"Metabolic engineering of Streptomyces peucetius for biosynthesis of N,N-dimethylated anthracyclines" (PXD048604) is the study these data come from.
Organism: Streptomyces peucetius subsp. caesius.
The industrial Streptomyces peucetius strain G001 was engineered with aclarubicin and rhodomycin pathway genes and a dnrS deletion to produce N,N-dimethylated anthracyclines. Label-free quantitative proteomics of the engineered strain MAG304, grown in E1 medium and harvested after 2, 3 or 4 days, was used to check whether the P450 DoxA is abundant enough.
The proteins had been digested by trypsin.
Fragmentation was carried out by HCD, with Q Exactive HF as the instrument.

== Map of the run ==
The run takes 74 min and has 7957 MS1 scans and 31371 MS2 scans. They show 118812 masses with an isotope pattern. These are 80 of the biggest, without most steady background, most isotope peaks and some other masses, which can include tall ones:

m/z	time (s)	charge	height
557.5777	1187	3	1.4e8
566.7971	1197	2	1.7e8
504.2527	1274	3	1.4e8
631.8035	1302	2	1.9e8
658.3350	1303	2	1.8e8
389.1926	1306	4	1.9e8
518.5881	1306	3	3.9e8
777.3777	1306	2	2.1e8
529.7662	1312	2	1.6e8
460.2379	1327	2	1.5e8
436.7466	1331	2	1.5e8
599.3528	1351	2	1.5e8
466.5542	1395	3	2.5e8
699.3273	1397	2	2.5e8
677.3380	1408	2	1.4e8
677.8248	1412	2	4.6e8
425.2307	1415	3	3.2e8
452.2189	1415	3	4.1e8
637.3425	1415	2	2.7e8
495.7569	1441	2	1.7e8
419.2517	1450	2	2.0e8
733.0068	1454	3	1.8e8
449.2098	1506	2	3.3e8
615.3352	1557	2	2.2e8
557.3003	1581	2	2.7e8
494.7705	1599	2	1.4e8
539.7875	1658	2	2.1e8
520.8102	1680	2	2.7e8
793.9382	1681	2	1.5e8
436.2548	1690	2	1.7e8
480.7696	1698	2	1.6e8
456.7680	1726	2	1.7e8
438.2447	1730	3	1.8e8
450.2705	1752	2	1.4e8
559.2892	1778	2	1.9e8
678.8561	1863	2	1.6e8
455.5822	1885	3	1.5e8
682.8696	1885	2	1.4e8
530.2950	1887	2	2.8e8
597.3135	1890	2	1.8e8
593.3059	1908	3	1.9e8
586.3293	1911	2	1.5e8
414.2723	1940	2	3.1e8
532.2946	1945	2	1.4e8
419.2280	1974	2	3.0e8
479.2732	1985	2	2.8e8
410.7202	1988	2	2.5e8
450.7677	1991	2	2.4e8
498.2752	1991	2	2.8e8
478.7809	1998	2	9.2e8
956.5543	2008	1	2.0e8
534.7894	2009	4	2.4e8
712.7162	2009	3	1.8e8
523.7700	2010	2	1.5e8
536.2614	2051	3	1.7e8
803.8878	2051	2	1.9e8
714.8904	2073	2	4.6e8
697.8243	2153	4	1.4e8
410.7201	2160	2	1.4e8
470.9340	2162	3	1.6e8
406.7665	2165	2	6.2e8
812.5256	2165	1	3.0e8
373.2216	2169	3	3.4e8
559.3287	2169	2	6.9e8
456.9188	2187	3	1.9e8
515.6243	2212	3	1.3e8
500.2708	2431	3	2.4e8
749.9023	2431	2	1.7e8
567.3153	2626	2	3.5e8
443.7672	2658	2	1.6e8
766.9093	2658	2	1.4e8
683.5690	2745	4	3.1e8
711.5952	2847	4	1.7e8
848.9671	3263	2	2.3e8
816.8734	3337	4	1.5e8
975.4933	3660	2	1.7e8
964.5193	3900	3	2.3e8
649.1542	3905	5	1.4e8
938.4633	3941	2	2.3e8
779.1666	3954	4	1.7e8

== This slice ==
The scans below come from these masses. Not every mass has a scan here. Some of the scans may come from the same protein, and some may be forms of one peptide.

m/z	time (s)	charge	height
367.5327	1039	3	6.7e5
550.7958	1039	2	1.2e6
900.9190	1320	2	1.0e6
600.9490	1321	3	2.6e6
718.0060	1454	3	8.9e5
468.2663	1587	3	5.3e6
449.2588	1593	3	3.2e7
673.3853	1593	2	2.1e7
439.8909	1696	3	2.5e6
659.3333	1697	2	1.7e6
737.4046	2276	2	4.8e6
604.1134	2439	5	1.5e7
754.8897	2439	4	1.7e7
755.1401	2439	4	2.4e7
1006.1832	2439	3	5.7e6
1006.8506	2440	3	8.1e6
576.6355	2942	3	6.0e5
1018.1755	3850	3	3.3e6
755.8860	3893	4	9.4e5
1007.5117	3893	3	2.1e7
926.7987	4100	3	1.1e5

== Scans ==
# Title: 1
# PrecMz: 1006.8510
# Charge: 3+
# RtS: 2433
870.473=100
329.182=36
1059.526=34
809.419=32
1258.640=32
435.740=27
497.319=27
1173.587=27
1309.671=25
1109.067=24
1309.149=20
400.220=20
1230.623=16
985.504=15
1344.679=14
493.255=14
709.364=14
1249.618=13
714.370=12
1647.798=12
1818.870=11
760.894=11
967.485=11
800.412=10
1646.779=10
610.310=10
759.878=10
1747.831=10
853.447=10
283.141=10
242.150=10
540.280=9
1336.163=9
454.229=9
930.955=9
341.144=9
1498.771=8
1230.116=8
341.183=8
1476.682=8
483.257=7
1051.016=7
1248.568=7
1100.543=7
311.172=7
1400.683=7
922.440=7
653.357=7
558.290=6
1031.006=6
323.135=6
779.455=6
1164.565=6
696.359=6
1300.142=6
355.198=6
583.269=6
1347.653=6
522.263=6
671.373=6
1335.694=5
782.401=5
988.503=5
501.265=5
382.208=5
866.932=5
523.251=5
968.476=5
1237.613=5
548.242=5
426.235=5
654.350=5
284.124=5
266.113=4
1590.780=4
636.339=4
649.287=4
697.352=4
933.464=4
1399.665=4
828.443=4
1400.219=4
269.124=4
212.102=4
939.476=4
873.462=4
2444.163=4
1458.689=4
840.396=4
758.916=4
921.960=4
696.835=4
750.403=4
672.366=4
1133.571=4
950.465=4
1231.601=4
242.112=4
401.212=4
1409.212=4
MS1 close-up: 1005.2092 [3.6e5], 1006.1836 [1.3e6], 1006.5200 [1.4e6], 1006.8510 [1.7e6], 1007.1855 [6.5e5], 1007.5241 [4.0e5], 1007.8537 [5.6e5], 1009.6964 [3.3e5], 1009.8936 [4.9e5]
Peak identities: 497.319 y4, 870.473 y7, 435.740 y7²⁺, 985.504 y8, 493.255 y8²⁺, 610.310 y10²⁺, 709.364 y12²⁺, 759.878 y13²⁺, 809.419 y14²⁺, 866.932 y15²⁺, 930.955 y16²⁺, 1059.526 y19²⁺, 1109.067 y20²⁺, 1173.587 y21²⁺, 1230.116 y22²⁺, 1258.640 y23²⁺, 1344.679 y25²⁺, 329.182 b3, 400.220 b4, 501.265 b5, 558.290 b6, 671.373 b7, 800.412 b8, 1498.771 b15, 1309.149 b25²⁺, 853.447 y7-NH3, 968.476 y8-NH3, 1400.683 y12-NH3, 921.960 y16-H2O²⁺, 922.440 y16-NH3²⁺, 1051.016 y19-NH3²⁺, 1100.543 y20-NH3²⁺, 1336.163 y25-NH3²⁺, 311.172 b3-H2O, 382.208 b4-H2O, 483.257 b5-H2O, 540.280 b6-H2O, 653.357 b7-H2O, 654.350 b7-NH3, 782.401 b8-H2O, 939.476 b10-NH3, 1300.142 b25-H2O²⁺, 242.150 LQ internal, 1230.623 y22²⁺ isotope
Putative peptide: SLQATGLEVGSIQDVTPTPHN[+0.9840]GC[+57.0215]RPPKR isolated at M+2 - 0.90

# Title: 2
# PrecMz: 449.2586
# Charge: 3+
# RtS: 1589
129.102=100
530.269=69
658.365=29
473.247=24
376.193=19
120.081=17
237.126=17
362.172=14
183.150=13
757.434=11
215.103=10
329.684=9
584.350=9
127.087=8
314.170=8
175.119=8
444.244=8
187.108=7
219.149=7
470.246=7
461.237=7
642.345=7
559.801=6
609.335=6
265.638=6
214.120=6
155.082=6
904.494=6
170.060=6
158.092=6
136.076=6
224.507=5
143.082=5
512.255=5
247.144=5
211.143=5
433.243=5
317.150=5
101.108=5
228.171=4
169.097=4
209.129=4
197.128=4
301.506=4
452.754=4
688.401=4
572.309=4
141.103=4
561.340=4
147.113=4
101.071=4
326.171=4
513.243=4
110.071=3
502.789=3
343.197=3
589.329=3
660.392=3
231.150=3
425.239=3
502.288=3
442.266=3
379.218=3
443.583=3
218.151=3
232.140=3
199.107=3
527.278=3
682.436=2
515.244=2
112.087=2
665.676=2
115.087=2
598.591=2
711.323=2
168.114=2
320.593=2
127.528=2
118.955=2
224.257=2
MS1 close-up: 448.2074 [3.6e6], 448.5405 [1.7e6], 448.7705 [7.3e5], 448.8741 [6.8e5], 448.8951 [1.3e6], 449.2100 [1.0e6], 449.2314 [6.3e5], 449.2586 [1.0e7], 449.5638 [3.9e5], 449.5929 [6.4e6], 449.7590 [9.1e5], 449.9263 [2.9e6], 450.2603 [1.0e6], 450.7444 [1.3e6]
Peak identities: 175.119 y1, 232.140 y2, 376.193 y4, 473.247 y5, 237.126 y5²⁺, 530.269 y6, 265.638 y6²⁺, 658.365 y7, 329.684 y7²⁺, 757.434 y8, 379.218 y8²⁺, 904.494 y9, 452.754 y9²⁺, 502.288 y10²⁺, 559.801 y11²⁺, 609.335 y12²⁺, 228.171 b2, 343.197 b3, 442.266 b4, 589.329 b5, 688.401 b6, 158.092 y1-NH3, 512.255 y6-H2O, 513.243 y6-NH3, 444.244 y9-NH3²⁺, 211.143 b2-NH3, 326.171 b3-NH3, 425.239 b4-NH3, 572.309 b5-NH3, 101.108 a1, 561.340 a5, 443.583 p-NH3³⁺, 127.087 GP-CO internal, 155.082 GP internal, 187.108 VD-CO internal, 215.103 VD internal, 219.149 VF-CO internal, 247.144 VF internal, 314.170 VDV internal, 362.172 DVF internal, 461.237 VDVF internal, 112.087 imm(R-NH3), 120.081 imm(F), 502.789 y10²⁺ isotope
Putative peptide: KVDVFVKGPGSGR - 0.99

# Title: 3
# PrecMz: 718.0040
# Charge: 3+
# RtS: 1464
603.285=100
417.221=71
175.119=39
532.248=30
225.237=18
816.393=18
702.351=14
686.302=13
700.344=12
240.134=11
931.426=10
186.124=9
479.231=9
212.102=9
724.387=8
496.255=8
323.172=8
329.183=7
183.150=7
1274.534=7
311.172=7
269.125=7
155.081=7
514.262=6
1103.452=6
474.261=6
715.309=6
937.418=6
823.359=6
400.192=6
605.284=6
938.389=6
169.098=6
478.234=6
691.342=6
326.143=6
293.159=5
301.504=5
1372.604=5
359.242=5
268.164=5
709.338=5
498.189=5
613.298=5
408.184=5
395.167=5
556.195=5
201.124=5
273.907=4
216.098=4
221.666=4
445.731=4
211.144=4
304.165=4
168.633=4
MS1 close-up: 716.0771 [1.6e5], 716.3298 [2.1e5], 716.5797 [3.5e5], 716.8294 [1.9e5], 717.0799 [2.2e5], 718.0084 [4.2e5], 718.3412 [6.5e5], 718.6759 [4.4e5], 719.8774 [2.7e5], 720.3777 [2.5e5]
Peak identities: 175.119 y1, 417.221 y4, 532.248 y5, 603.285 y6, 702.351 y7, 816.393 y8, 931.426 y9, 1274.534 y14, 686.302 y15²⁺, 329.183 b3, 514.262 b5, 724.387 b7, 400.192 y4-NH3, 240.134 b2-H2O, 311.172 b3-H2O, 496.255 b5-H2O, 155.081 GP internal, 169.098 AP internal, 183.150 PI-CO internal, 211.144 PI internal, 212.102 GPG internal, 268.164 PIG internal, 269.125 GPGG internal
Putative peptide: EKANAPIGPGGGGDDNVADGNAR - 0.90

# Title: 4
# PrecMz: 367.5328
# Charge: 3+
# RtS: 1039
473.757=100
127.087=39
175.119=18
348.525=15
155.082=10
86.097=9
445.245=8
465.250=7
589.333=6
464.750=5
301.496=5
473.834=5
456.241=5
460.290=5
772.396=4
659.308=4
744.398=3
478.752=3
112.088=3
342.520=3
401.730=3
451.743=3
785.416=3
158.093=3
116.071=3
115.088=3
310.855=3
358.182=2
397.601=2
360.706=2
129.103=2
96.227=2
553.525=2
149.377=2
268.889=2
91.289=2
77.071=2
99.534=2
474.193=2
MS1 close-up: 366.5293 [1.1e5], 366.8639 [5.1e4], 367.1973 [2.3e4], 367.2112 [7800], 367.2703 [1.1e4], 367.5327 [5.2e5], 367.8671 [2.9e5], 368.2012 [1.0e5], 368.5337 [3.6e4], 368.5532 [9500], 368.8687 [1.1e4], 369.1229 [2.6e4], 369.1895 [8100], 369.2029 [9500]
Peak identities: 175.119 y1, 460.290 y4, 589.333 y5, 401.730 y7²⁺, 445.245 y8²⁺, 473.757 y9²⁺, 348.525 y10³⁺, 155.082 b2, 158.093 y1-NH3, 785.416 y7-NH3, 464.750 y9-H2O²⁺, 465.250 y9-NH3²⁺, 127.087 a2, 358.182 GSGR internal, 86.097 imm(L/I), 112.088 imm(R-NH3)
Putative peptide: GPGSGRETAIR - 0.99

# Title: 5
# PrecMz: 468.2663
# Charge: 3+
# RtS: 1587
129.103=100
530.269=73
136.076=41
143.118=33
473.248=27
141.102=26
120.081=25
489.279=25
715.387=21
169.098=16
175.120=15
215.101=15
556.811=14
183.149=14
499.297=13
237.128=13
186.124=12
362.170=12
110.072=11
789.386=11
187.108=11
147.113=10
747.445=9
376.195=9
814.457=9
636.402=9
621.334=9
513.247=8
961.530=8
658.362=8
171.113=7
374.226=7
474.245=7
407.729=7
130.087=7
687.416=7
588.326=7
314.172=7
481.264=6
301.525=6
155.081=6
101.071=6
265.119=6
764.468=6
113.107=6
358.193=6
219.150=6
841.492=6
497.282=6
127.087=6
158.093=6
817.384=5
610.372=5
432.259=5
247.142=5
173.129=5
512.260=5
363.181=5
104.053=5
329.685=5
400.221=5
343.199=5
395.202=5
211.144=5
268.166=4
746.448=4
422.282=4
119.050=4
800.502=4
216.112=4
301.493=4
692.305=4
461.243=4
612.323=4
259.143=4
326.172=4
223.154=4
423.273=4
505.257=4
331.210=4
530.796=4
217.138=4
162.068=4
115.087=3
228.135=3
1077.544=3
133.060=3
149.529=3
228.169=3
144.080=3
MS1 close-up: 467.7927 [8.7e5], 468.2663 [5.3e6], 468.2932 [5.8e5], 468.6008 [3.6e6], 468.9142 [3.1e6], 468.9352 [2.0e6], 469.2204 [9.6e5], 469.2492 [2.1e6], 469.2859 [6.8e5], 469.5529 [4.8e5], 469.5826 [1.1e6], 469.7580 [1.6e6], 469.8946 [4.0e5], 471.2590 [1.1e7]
Relative to scan 2, the neutral mass is about 57.02 Da heavier. The peaks in common include scan 2's b2, b3, y1, y4, y5, y5²⁺ and y6. Moved by the same mass, divided by the ion's charge: scan 2's y7 to 715.387, y7²⁺ to 358.193, y8 to 814.457, y8²⁺ to 407.729, y9 to 961.530.
Peak identities: 175.120 y1, 376.195 y4, 473.248 y5, 237.128 y5²⁺, 530.269 y6, 715.387 y7, 358.193 y7²⁺, 814.457 y8, 407.729 y8²⁺, 961.530 y9, 481.264 y9²⁺, 530.796 y10²⁺, 228.169 b2, 343.199 b3, 158.093 y1-NH3, 512.260 y6-H2O, 513.247 y6-NH3, 211.144 b2-NH3, 326.172 b3-NH3, 314.172 VDV internal, 362.170 DVF internal, 432.259 FVK[+57.0215] internal, 461.243 VDVF internal, 120.081 imm(F)
Putative peptide: KVDVFVK[+57.0215]GPGSGR - 0.75

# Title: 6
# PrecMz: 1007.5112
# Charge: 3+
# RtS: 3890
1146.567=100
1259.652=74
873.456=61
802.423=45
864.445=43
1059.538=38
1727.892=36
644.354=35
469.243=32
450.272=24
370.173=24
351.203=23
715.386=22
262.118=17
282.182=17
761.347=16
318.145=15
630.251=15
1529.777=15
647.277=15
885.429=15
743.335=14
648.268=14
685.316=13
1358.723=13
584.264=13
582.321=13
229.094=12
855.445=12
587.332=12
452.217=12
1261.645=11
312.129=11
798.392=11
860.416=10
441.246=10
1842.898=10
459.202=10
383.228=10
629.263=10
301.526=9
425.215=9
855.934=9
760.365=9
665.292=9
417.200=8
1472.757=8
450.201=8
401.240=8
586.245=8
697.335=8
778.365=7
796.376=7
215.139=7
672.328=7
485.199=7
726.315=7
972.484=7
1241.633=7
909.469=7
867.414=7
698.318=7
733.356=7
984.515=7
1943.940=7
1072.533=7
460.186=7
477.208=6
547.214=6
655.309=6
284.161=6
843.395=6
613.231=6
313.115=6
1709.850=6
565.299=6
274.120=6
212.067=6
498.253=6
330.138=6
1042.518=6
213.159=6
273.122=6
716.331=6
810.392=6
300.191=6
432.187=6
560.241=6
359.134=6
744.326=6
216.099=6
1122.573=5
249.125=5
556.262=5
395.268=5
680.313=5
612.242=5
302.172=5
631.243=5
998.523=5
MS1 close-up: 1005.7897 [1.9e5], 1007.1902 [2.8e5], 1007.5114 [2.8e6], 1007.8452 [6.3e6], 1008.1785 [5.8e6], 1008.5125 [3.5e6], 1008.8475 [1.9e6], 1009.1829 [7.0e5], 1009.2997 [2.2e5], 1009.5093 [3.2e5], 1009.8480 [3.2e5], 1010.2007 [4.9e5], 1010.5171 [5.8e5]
Peak identities: 351.203 y3, 450.272 y4, 587.332 y5, 644.354 y6, 715.386 y7, 802.423 y8, 873.456 y9, 1059.538 y10, 1146.567 y11, 1259.652 y12, 1358.723 y13, 1472.757 y14, 1529.777 y15, 1727.892 y17, 864.445 y17²⁺, 1842.898 y18, 1943.940 y19, 972.484 y19²⁺, 1072.533 y21²⁺, 450.201 b4, 665.292 b6, 778.365 b7, 855.445 y9-H2O, 1042.518 y10-NH3, 1241.633 y12-H2O, 1709.850 y17-H2O, 855.934 y17-NH3²⁺, 318.145 b3-H2O, 432.187 b4-H2O, 547.214 b5-NH3, 647.277 b6-H2O, 648.268 b6-NH3, 760.365 b7-H2O, 761.347 b7-NH3, 860.416 b8-NH3, 213.159 IV internal, 215.139 TI internal, 216.099 NT internal, 229.094 NN internal, 249.125 TF internal, 262.118 FN internal, 274.120 SW internal, 282.182 IVS-H2O internal, 284.161 SIT-H2O internal, 300.191 IVS internal, 302.172 SIT internal, 370.173 PTGN internal, 401.240 TIVS internal, 417.200 SITD internal, 469.243 PTGNV internal, 477.208 TFNN internal, 582.321 PTGNVI internal
Putative peptide: STFNNTIVSITDPTGNVISWASAGHVGFK - 0.99

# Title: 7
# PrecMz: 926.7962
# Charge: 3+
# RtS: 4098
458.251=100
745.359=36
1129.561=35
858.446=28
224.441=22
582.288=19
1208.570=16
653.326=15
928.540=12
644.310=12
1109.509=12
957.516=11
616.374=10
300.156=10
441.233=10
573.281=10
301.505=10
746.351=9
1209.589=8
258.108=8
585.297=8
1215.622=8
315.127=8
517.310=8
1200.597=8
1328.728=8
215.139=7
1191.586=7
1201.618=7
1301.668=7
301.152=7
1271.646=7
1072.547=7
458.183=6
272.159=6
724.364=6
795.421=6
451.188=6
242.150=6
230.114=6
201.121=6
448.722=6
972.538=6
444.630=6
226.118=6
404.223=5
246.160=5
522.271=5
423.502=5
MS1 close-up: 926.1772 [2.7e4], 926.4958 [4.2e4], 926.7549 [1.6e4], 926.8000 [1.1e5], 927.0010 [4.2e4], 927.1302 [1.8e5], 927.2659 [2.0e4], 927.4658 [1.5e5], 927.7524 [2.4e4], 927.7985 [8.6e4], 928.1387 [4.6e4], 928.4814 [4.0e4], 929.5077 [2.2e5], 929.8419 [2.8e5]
Peak identities: 458.251 y3, 573.281 y4, 644.310 y5, 745.359 y6, 858.446 y7, 957.516 y8, 1072.547 y9, 1129.561 y10, 1200.597 y11, 1271.646 y12, 582.288 b7, 653.326 b8, 1109.509 b13, 1208.570 b14, 441.233 y3-NH3, 451.188 b6-H2O, 1191.586 b14-NH3, 215.139 LT internal, 226.118 GAP internal, 242.150 GLA internal, 258.108 GEA internal, 300.156 EGL internal, 315.127 AAGD internal
Putative peptide: GGAPEGLAGQAAEVLGEAAGDVLTADPWR - 0.99

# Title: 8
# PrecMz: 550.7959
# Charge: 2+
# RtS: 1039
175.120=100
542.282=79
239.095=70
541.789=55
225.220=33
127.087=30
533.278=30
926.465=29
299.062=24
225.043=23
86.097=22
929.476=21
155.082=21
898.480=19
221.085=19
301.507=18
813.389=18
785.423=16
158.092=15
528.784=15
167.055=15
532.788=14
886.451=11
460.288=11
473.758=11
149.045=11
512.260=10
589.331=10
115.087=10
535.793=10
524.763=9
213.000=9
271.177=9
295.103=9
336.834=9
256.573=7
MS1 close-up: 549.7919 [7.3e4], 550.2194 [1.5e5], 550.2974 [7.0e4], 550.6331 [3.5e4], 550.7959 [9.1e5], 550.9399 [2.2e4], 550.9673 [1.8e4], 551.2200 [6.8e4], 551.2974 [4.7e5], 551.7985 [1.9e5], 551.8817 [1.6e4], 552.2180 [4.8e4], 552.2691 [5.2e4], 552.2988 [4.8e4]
Same neutral mass as scan 4, at another charge and at about the same time. Shared peaks include scan 4's b2, y1, y4, y5 and y9²⁺.
Peak identities: 175.120 y1, 460.288 y4, 589.331 y5, 473.758 y9²⁺, 155.082 b2, 512.260 b6, 813.389 b9, 926.465 b10, 158.092 y1-NH3, 271.177 y2-NH3, 785.423 y7-NH3, 929.476 y9-NH3, 127.087 a2, 898.480 a10, 541.789 p-H2O²⁺, 542.282 p-NH3²⁺, 86.097 imm(L/I)
Putative peptide: GPGSGRETAIR - 0.99

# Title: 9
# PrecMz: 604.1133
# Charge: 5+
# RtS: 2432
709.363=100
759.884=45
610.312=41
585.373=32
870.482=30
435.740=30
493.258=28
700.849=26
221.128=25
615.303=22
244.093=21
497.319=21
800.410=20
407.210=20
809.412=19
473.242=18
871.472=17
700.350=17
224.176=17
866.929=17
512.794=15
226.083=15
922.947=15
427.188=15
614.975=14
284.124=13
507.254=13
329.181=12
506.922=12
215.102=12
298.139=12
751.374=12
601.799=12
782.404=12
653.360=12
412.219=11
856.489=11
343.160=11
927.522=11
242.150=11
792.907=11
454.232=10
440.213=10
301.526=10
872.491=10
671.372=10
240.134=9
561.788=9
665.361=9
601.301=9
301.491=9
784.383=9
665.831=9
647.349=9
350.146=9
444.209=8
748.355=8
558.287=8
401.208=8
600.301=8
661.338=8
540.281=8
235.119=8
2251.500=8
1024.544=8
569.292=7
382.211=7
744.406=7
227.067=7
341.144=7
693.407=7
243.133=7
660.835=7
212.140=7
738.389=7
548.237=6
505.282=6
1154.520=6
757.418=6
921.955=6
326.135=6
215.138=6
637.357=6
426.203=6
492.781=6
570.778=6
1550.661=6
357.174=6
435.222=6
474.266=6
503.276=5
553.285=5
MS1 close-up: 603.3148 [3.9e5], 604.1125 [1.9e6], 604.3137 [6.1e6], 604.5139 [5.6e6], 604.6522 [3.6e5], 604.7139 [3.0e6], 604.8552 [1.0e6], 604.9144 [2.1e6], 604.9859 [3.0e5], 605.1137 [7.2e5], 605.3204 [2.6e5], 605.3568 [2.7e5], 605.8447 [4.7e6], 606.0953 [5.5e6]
Peak identities: 497.319 y4, 870.482 y7, 435.740 y7²⁺, 493.258 y8²⁺, 561.788 y9²⁺, 610.312 y10²⁺, 407.210 y10³⁺, 660.835 y11²⁺, 709.363 y12²⁺, 473.242 y12³⁺, 759.884 y13²⁺, 506.922 y13³⁺, 809.412 y14²⁺, 866.929 y15²⁺, 329.181 b3, 558.287 b6, 671.372 b7, 800.410 b8, 601.799 y10-NH3²⁺, 700.350 y12-H2O²⁺, 700.849 y12-NH3²⁺, 751.374 y13-NH3²⁺, 921.955 y16-H2O²⁺, 382.211 b4-H2O, 540.281 b6-H2O, 653.360 b7-H2O, 782.404 b8-H2O, 215.102 DV internal, 215.138 LE-CO internal, 235.119 PH internal, 242.150 LQ internal, 243.133 LE internal, 244.093 QD internal, 343.160 QDV internal, 350.146 PHN[+0.9840] internal, 444.209 SIQD internal, 507.254 y13³⁺ isotope, 661.338 y11²⁺ isotope
Putative peptide: SLQATGLEVGSIQDVTPTPHN[+0.9840]GC[+57.0215]RPPKR - 0.98

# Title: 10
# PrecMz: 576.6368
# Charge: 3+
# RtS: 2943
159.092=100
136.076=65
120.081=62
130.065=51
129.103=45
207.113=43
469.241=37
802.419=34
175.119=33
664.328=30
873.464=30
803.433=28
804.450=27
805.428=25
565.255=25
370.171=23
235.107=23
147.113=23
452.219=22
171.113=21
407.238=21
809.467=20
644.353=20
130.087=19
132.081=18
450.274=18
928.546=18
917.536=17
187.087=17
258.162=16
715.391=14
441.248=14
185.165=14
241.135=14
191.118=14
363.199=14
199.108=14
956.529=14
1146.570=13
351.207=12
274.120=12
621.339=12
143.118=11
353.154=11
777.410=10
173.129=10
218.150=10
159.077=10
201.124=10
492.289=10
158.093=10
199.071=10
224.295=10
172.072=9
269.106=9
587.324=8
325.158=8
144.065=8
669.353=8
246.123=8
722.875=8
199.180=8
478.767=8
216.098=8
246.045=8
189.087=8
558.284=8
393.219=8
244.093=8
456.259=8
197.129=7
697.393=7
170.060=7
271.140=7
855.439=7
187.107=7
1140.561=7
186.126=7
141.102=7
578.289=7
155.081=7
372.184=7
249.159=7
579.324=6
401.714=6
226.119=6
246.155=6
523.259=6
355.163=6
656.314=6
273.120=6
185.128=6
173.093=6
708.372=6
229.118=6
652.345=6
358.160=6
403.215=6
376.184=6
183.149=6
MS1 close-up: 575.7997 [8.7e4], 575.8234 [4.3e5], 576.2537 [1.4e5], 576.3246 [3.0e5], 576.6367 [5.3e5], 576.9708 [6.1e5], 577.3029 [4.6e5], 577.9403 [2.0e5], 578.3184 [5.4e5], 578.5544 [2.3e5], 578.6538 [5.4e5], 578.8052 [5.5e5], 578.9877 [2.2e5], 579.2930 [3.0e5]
Against scan 6, the neutral mass is about 1292.62 Da lighter. Shared peaks include scan 6's y3, y4, y5, y6, y7, y8, y9 and y11.
Peak identities: 147.113 y1, 351.207 y3, 450.274 y4, 587.324 y5, 644.353 y6, 715.391 y7, 802.419 y8, 401.714 y8²⁺, 873.464 y9, 1146.570 y11, 199.108 b2, 370.171 b4, 469.241 b5, 669.353 b7, 855.439 b8, 129.103 y1-H2O, 130.087 y1-NH3, 452.219 b5-NH3, 171.113 a2, 441.248 a5, 216.098 SAG internal, 271.140 GNV internal, 273.120 TGN internal, 353.154 SAGH internal, 120.081 imm(F), 159.092 imm(W)
Putative peptide: PTGNVISWASAGHVGFK - 0.99

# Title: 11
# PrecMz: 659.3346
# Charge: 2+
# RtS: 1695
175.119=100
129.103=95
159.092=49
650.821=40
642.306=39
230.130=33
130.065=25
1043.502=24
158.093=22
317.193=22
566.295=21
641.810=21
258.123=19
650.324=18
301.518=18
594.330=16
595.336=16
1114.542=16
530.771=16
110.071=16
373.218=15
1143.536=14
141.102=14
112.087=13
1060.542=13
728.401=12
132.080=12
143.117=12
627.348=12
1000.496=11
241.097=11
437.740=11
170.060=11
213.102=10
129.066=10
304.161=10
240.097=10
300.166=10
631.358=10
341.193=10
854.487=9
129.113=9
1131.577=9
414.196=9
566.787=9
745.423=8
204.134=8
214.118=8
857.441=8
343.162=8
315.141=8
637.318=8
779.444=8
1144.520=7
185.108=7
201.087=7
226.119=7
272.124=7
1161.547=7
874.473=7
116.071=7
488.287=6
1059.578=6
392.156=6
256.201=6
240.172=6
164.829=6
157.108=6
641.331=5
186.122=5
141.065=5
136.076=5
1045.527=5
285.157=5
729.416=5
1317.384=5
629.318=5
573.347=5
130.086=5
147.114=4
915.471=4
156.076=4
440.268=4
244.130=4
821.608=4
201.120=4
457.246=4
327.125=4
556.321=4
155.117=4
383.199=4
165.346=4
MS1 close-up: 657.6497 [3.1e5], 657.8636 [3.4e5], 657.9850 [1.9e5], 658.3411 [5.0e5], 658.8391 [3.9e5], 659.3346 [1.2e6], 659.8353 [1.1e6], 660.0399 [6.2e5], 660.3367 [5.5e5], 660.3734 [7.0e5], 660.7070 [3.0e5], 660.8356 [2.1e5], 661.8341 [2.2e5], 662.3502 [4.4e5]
Peak identities: 175.119 y1, 304.161 y2, 573.347 y4, 745.423 y6, 373.218 y6²⁺, 874.473 y7, 437.740 y7²⁺, 1060.542 y9, 530.771 y9²⁺, 1131.577 y10, 566.295 y10²⁺, 258.123 b2, 315.141 b3, 1143.536 b10, 157.108 y1-H2O, 158.093 y1-NH3, 556.321 y4-NH3, 627.348 y5-NH3, 728.401 y6-NH3, 857.441 y7-NH3, 1043.502 y9-NH3, 1114.542 y10-NH3, 230.130 a2, 650.324 p-H2O²⁺, 650.821 p-NH3²⁺, 129.066 AG internal, 112.087 imm(R-NH3), 129.113 imm(R), 159.092 imm(W)
Putative peptide: WAGEETALRER - 0.99

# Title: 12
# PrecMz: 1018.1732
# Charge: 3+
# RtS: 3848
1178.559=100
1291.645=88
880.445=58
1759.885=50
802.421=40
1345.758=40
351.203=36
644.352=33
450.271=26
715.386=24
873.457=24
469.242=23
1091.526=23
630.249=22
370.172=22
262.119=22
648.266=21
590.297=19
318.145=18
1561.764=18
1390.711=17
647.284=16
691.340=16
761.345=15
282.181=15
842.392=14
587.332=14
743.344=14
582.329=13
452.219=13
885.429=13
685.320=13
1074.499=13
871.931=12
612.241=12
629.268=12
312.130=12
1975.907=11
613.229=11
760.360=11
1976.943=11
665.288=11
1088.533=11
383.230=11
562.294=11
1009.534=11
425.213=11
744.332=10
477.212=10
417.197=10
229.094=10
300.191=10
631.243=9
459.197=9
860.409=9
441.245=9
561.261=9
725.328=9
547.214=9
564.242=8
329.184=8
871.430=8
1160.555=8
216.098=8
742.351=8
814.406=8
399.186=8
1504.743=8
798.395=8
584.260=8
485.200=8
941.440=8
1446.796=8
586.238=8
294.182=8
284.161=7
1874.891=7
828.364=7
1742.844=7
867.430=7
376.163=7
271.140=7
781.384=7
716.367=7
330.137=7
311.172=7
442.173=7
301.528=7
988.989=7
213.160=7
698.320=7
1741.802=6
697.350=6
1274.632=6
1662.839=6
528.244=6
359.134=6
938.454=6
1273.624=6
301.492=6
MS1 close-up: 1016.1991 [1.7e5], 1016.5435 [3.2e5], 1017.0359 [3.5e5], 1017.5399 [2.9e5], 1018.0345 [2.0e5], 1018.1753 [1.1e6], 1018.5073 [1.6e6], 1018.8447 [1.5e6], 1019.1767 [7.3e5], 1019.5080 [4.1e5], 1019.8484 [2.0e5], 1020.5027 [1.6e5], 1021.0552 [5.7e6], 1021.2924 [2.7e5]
Relative to scan 6, this peptide measures about 31.99 Da heavier. Recurring here: scan 6's b6, y3, y4, y5, y6, y7, y8 and y9. Shifted by that mass: that scan's y10 to 1091.526, y11 to 1178.559, y12 to 1291.645, y14 to 1504.743, y15 to 1561.764.
Peak identities: 294.182 y2, 351.203 y3, 450.271 y4, 587.332 y5, 644.352 y6, 715.386 y7, 802.421 y8, 873.457 y9, 1091.526 y10, 1178.559 y11, 1291.645 y12, 1504.743 y14, 1561.764 y15, 781.384 y15²⁺, 1662.839 y16, 1759.885 y17, 880.445 y17²⁺, 1874.891 y18, 1088.533 y21²⁺, 564.242 b5, 665.288 b6, 1074.499 y10-NH3, 1160.555 y11-H2O, 1273.624 y12-H2O, 1274.632 y12-NH3, 1742.844 y17-NH3, 871.430 y17-H2O²⁺, 871.931 y17-NH3²⁺, 318.145 b3-H2O, 547.214 b5-NH3, 647.284 b6-H2O, 648.266 b6-NH3, 760.360 b7-H2O, 761.345 b7-NH3, 860.409 b8-NH3, 213.160 IV internal, 216.098 NT internal, 229.094 NN internal, 262.119 FN internal, 271.140 GNV internal, 282.181 IVS-H2O internal, 300.191 IVS internal, 311.172 NTI-H2O internal, 329.184 NTI internal, 370.172 PTGN internal, 376.163 FNN internal, 417.197 SITD internal, 469.242 PTGNV internal, 477.212 TFNN internal, 582.329 PTGNVI internal
Putative peptide: STFNNTIVSITDPTGNVISW[+31.9898]ASAGHVGFK - 0.90

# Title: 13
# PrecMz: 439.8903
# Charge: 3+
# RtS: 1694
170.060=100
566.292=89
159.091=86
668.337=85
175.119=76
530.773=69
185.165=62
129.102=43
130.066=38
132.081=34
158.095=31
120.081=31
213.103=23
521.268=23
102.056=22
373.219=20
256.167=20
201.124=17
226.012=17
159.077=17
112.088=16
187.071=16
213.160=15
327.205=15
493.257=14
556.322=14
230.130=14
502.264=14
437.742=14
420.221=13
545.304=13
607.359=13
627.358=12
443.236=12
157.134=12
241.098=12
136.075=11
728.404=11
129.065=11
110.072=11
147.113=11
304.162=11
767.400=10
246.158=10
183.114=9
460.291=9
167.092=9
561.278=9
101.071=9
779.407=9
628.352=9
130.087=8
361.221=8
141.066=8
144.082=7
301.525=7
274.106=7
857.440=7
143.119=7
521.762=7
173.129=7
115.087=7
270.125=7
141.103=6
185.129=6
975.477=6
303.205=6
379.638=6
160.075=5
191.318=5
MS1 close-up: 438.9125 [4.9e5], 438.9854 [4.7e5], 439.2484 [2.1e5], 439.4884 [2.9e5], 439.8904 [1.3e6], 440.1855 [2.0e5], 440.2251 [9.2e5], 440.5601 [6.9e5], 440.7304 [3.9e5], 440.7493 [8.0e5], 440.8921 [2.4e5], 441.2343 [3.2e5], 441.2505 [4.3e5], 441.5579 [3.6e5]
The same neutral mass as scan 11, at another charge and at about the same time. Recurring here: scan 11's y1, y2, y6²⁺, y7²⁺, y9²⁺ and y10²⁺.
Peak identities: 175.119 y1, 304.162 y2, 373.219 y6²⁺, 437.742 y7²⁺, 502.264 y8²⁺, 530.773 y9²⁺, 566.292 y10²⁺, 158.095 y1-NH3, 443.236 y3-NH3, 556.322 y4-NH3, 627.358 y5-NH3, 728.404 y6-NH3, 493.257 y8-H2O²⁺, 230.130 a2, 102.056 imm(E), 112.088 imm(R-NH3), 159.091 imm(W)
Putative peptide: WAGEETALRER - 0.99

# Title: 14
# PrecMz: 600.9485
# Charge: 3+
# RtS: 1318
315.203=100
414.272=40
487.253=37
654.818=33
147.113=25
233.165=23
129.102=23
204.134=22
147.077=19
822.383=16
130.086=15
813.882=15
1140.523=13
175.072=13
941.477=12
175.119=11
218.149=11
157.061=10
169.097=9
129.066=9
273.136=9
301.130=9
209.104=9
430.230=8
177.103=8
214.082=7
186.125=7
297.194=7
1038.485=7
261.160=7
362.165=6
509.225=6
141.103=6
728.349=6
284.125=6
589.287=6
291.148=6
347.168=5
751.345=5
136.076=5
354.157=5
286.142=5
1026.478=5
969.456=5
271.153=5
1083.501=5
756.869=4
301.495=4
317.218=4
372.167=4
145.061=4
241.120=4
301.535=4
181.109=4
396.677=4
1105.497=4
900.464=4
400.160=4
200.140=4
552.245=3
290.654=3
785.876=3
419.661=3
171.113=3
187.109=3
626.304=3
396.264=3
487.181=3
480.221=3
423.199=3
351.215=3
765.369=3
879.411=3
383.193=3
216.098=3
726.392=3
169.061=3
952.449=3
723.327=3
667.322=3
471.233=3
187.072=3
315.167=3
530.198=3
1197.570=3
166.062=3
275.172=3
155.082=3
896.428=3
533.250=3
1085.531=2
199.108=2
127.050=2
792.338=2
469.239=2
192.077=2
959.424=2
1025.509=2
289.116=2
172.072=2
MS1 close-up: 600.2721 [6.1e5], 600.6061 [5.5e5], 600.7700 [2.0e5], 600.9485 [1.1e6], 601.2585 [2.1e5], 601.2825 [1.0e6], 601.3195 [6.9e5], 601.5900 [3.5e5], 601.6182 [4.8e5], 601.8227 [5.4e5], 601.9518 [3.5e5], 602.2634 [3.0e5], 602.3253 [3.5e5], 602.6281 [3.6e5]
Peak identities: 147.113 y1, 204.134 y2, 430.230 y4, 487.253 y5, 1038.485 y11, 626.304 y13²⁺, 654.818 y14²⁺, 728.349 y15²⁺, 756.869 y16²⁺, 813.882 y18²⁺, 175.072 b2, 289.116 b4, 129.102 y1-H2O, 130.086 y1-NH3, 186.125 y2-H2O, 187.109 y2-NH3, 315.167 y3-H2O, 469.239 y5-H2O, 589.287 y12-NH3²⁺, 157.061 b2-H2O, 214.082 b3-H2O, 147.077 a2, 172.072 GGG internal, 271.153 GGR internal, 284.125 GPE internal, 552.245 PGPGQN[+0.9840] internal
Putative peptide: SSGGGFGGRPGPGQN[+0.9840]GPEGK - 0.98

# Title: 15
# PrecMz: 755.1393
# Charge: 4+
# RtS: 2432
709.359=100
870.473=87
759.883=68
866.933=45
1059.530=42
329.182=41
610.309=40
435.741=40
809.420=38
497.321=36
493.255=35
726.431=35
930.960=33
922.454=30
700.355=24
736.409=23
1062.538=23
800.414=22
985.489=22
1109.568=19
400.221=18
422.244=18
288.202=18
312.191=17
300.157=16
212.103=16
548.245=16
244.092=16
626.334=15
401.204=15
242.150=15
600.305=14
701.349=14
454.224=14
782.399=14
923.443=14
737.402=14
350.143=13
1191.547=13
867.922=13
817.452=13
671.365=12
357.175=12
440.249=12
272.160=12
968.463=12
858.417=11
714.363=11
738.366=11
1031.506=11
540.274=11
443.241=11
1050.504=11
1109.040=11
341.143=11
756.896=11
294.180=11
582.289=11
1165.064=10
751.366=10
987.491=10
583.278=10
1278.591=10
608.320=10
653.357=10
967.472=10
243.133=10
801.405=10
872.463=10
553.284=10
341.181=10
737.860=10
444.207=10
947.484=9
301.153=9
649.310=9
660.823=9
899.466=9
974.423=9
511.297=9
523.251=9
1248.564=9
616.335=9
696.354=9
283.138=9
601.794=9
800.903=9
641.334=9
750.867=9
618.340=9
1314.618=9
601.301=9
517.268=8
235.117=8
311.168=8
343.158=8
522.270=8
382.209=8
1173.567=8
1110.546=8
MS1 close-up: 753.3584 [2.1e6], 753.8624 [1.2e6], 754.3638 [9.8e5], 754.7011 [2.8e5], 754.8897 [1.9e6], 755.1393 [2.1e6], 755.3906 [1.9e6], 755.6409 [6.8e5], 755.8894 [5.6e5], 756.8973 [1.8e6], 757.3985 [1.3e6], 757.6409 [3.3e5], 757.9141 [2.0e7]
Peak identities: 497.321 y4, 870.473 y7, 435.741 y7²⁺, 985.489 y8, 493.255 y8²⁺, 610.309 y10²⁺, 660.823 y11²⁺, 709.359 y12²⁺, 759.883 y13²⁺, 809.420 y14²⁺, 866.933 y15²⁺, 930.960 y16²⁺, 987.491 y17²⁺, 1059.530 y19²⁺, 1173.567 y21²⁺, 329.182 b3, 400.221 b4, 671.365 b7, 800.414 b8, 899.466 b9, 968.463 y8-NH3, 601.794 y10-NH3²⁺, 700.355 y12-H2O²⁺, 750.867 y13-H2O²⁺, 751.366 y13-NH3²⁺, 800.903 y14-NH3²⁺, 858.417 y15-NH3²⁺, 922.454 y16-NH3²⁺, 1050.504 y19-H2O²⁺, 1165.064 y21-NH3²⁺, 311.168 b3-H2O, 382.209 b4-H2O, 540.274 b6-H2O, 653.357 b7-H2O, 782.399 b8-H2O, 235.117 PH internal, 242.150 LQ internal, 243.133 LE internal, 244.092 QD internal, 272.160 TGL internal, 283.138 QAT-H2O internal, 300.157 GLE internal, 301.153 QAT internal, 350.143 PHN[+0.9840] internal, 357.175 IQD internal, 401.204 TGLE internal, 444.207 SIQD internal, 548.245 PTPHN[+0.9840] internal, 801.405 y14-NH3²⁺ isotope
Putative peptide: SLQATGLEVGSIQDVTPTPHN[+0.9840]GC[+57.0215]RPPKR isolated at M+1 - 0.85

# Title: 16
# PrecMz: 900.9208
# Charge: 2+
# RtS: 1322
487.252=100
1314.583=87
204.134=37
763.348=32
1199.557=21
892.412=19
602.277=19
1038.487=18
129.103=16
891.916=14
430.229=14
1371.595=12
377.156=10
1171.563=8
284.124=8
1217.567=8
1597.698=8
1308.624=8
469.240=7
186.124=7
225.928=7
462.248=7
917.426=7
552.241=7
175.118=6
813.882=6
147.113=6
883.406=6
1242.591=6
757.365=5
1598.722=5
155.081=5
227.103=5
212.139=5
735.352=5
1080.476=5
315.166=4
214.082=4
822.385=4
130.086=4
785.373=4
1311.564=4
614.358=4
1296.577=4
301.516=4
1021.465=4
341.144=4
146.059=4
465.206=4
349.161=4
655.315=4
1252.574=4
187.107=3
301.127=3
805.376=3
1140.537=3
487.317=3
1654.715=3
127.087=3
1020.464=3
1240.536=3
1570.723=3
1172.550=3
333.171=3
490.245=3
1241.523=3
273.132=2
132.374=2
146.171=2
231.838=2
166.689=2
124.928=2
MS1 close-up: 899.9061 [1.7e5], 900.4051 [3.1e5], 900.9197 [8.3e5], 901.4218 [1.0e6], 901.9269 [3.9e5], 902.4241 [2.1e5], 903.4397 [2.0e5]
Same neutral mass as scan 14, at another charge and at about the same time. Shared peaks include scan 14's y1, y2, y4, y5, y11 and y18²⁺.
Peak identities: 147.113 y1, 204.134 y2, 430.229 y4, 487.252 y5, 602.277 y6, 1038.487 y11, 1308.624 y14, 785.373 y17²⁺, 813.882 y18²⁺, 763.348 b9, 917.426 b11, 1199.557 b14, 1314.583 b15, 1371.595 b16, 1597.698 b18, 1654.715 b19, 129.103 y1-H2O, 130.086 y1-NH3, 186.124 y2-H2O, 187.107 y2-NH3, 315.166 y3-H2O, 469.240 y5-H2O, 1020.464 y11-H2O, 1021.465 y11-NH3, 805.376 y18-NH3²⁺, 214.082 b3-H2O, 1296.577 b15-H2O, 735.352 a9, 1171.563 a14, 891.916 p-H2O²⁺, 892.412 p-NH3²⁺, 127.087 PG-CO internal, 155.081 PG internal, 227.103 PE internal, 284.124 GPE internal, 341.144 GPEG internal, 552.241 PGPGQN[+0.9840] internal
Putative peptide: SSGGGFGGRPGPGQN[+0.9840]GPEGK - 0.99

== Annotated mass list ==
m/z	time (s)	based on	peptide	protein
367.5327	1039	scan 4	GPGSGRETAIR	rpsK
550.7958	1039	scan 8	GPGSGRETAIR	rpsK
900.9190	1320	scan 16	SSGGGFGGRPGPGQN[+0.9840]GPEGK	-
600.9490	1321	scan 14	SSGGGFGGRPGPGQN[+0.9840]GPEGK	-
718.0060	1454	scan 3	EKANAPIGPGGGGDDNVADGNAR	-
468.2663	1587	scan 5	KVDVFVK[+57.0215]GPGSGR (uncertain)	rpsK, if the peptide is right
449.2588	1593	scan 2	KVDVFVKGPGSGR	rpsK
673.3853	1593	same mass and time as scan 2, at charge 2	KVDVFVKGPGSGR	rpsK
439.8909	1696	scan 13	WAGEETALRER	-
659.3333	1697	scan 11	WAGEETALRER	-
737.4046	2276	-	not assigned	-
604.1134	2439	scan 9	SLQATGLEVGSIQDVTPTPHN[+0.9840]GC[+57.0215]RPPKR	rpsK
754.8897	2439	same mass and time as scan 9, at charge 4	SLQATGLEVGSIQDVTPTPHN[+0.9840]GC[+57.0215]RPPKR	rpsK
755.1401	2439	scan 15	SLQATGLEVGSIQDVTPTPHN[+0.9840]GC[+57.0215]RPPKR isolated at M+1	rpsK
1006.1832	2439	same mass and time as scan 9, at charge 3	SLQATGLEVGSIQDVTPTPHN[+0.9840]GC[+57.0215]RPPKR	rpsK
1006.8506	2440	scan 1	SLQATGLEVGSIQDVTPTPHN[+0.9840]GC[+57.0215]RPPKR isolated at M+2	rpsK
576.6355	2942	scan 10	PTGNVISWASAGHVGFK	rpsK
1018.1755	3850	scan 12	STFNNTIVSITDPTGNVISW[+31.9898]ASAGHVGFK	rpsK
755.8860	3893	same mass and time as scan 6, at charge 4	STFNNTIVSITDPTGNVISWASAGHVGFK	rpsK
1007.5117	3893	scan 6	STFNNTIVSITDPTGNVISWASAGHVGFK	rpsK
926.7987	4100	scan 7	GGAPEGLAGQAAEVLGEAAGDVLTADPWR	-

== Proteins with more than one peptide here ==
- Scans 1, 2, 4, 6, 8, 9, 10, 12 and 15: 5 peptides of Small ribosomal subunit protein uS11 (rpsK, A0ABY6ICE3). These scans cover residues 30-58 and 86-131 of its 134 residues. Scan 5 may belong here too.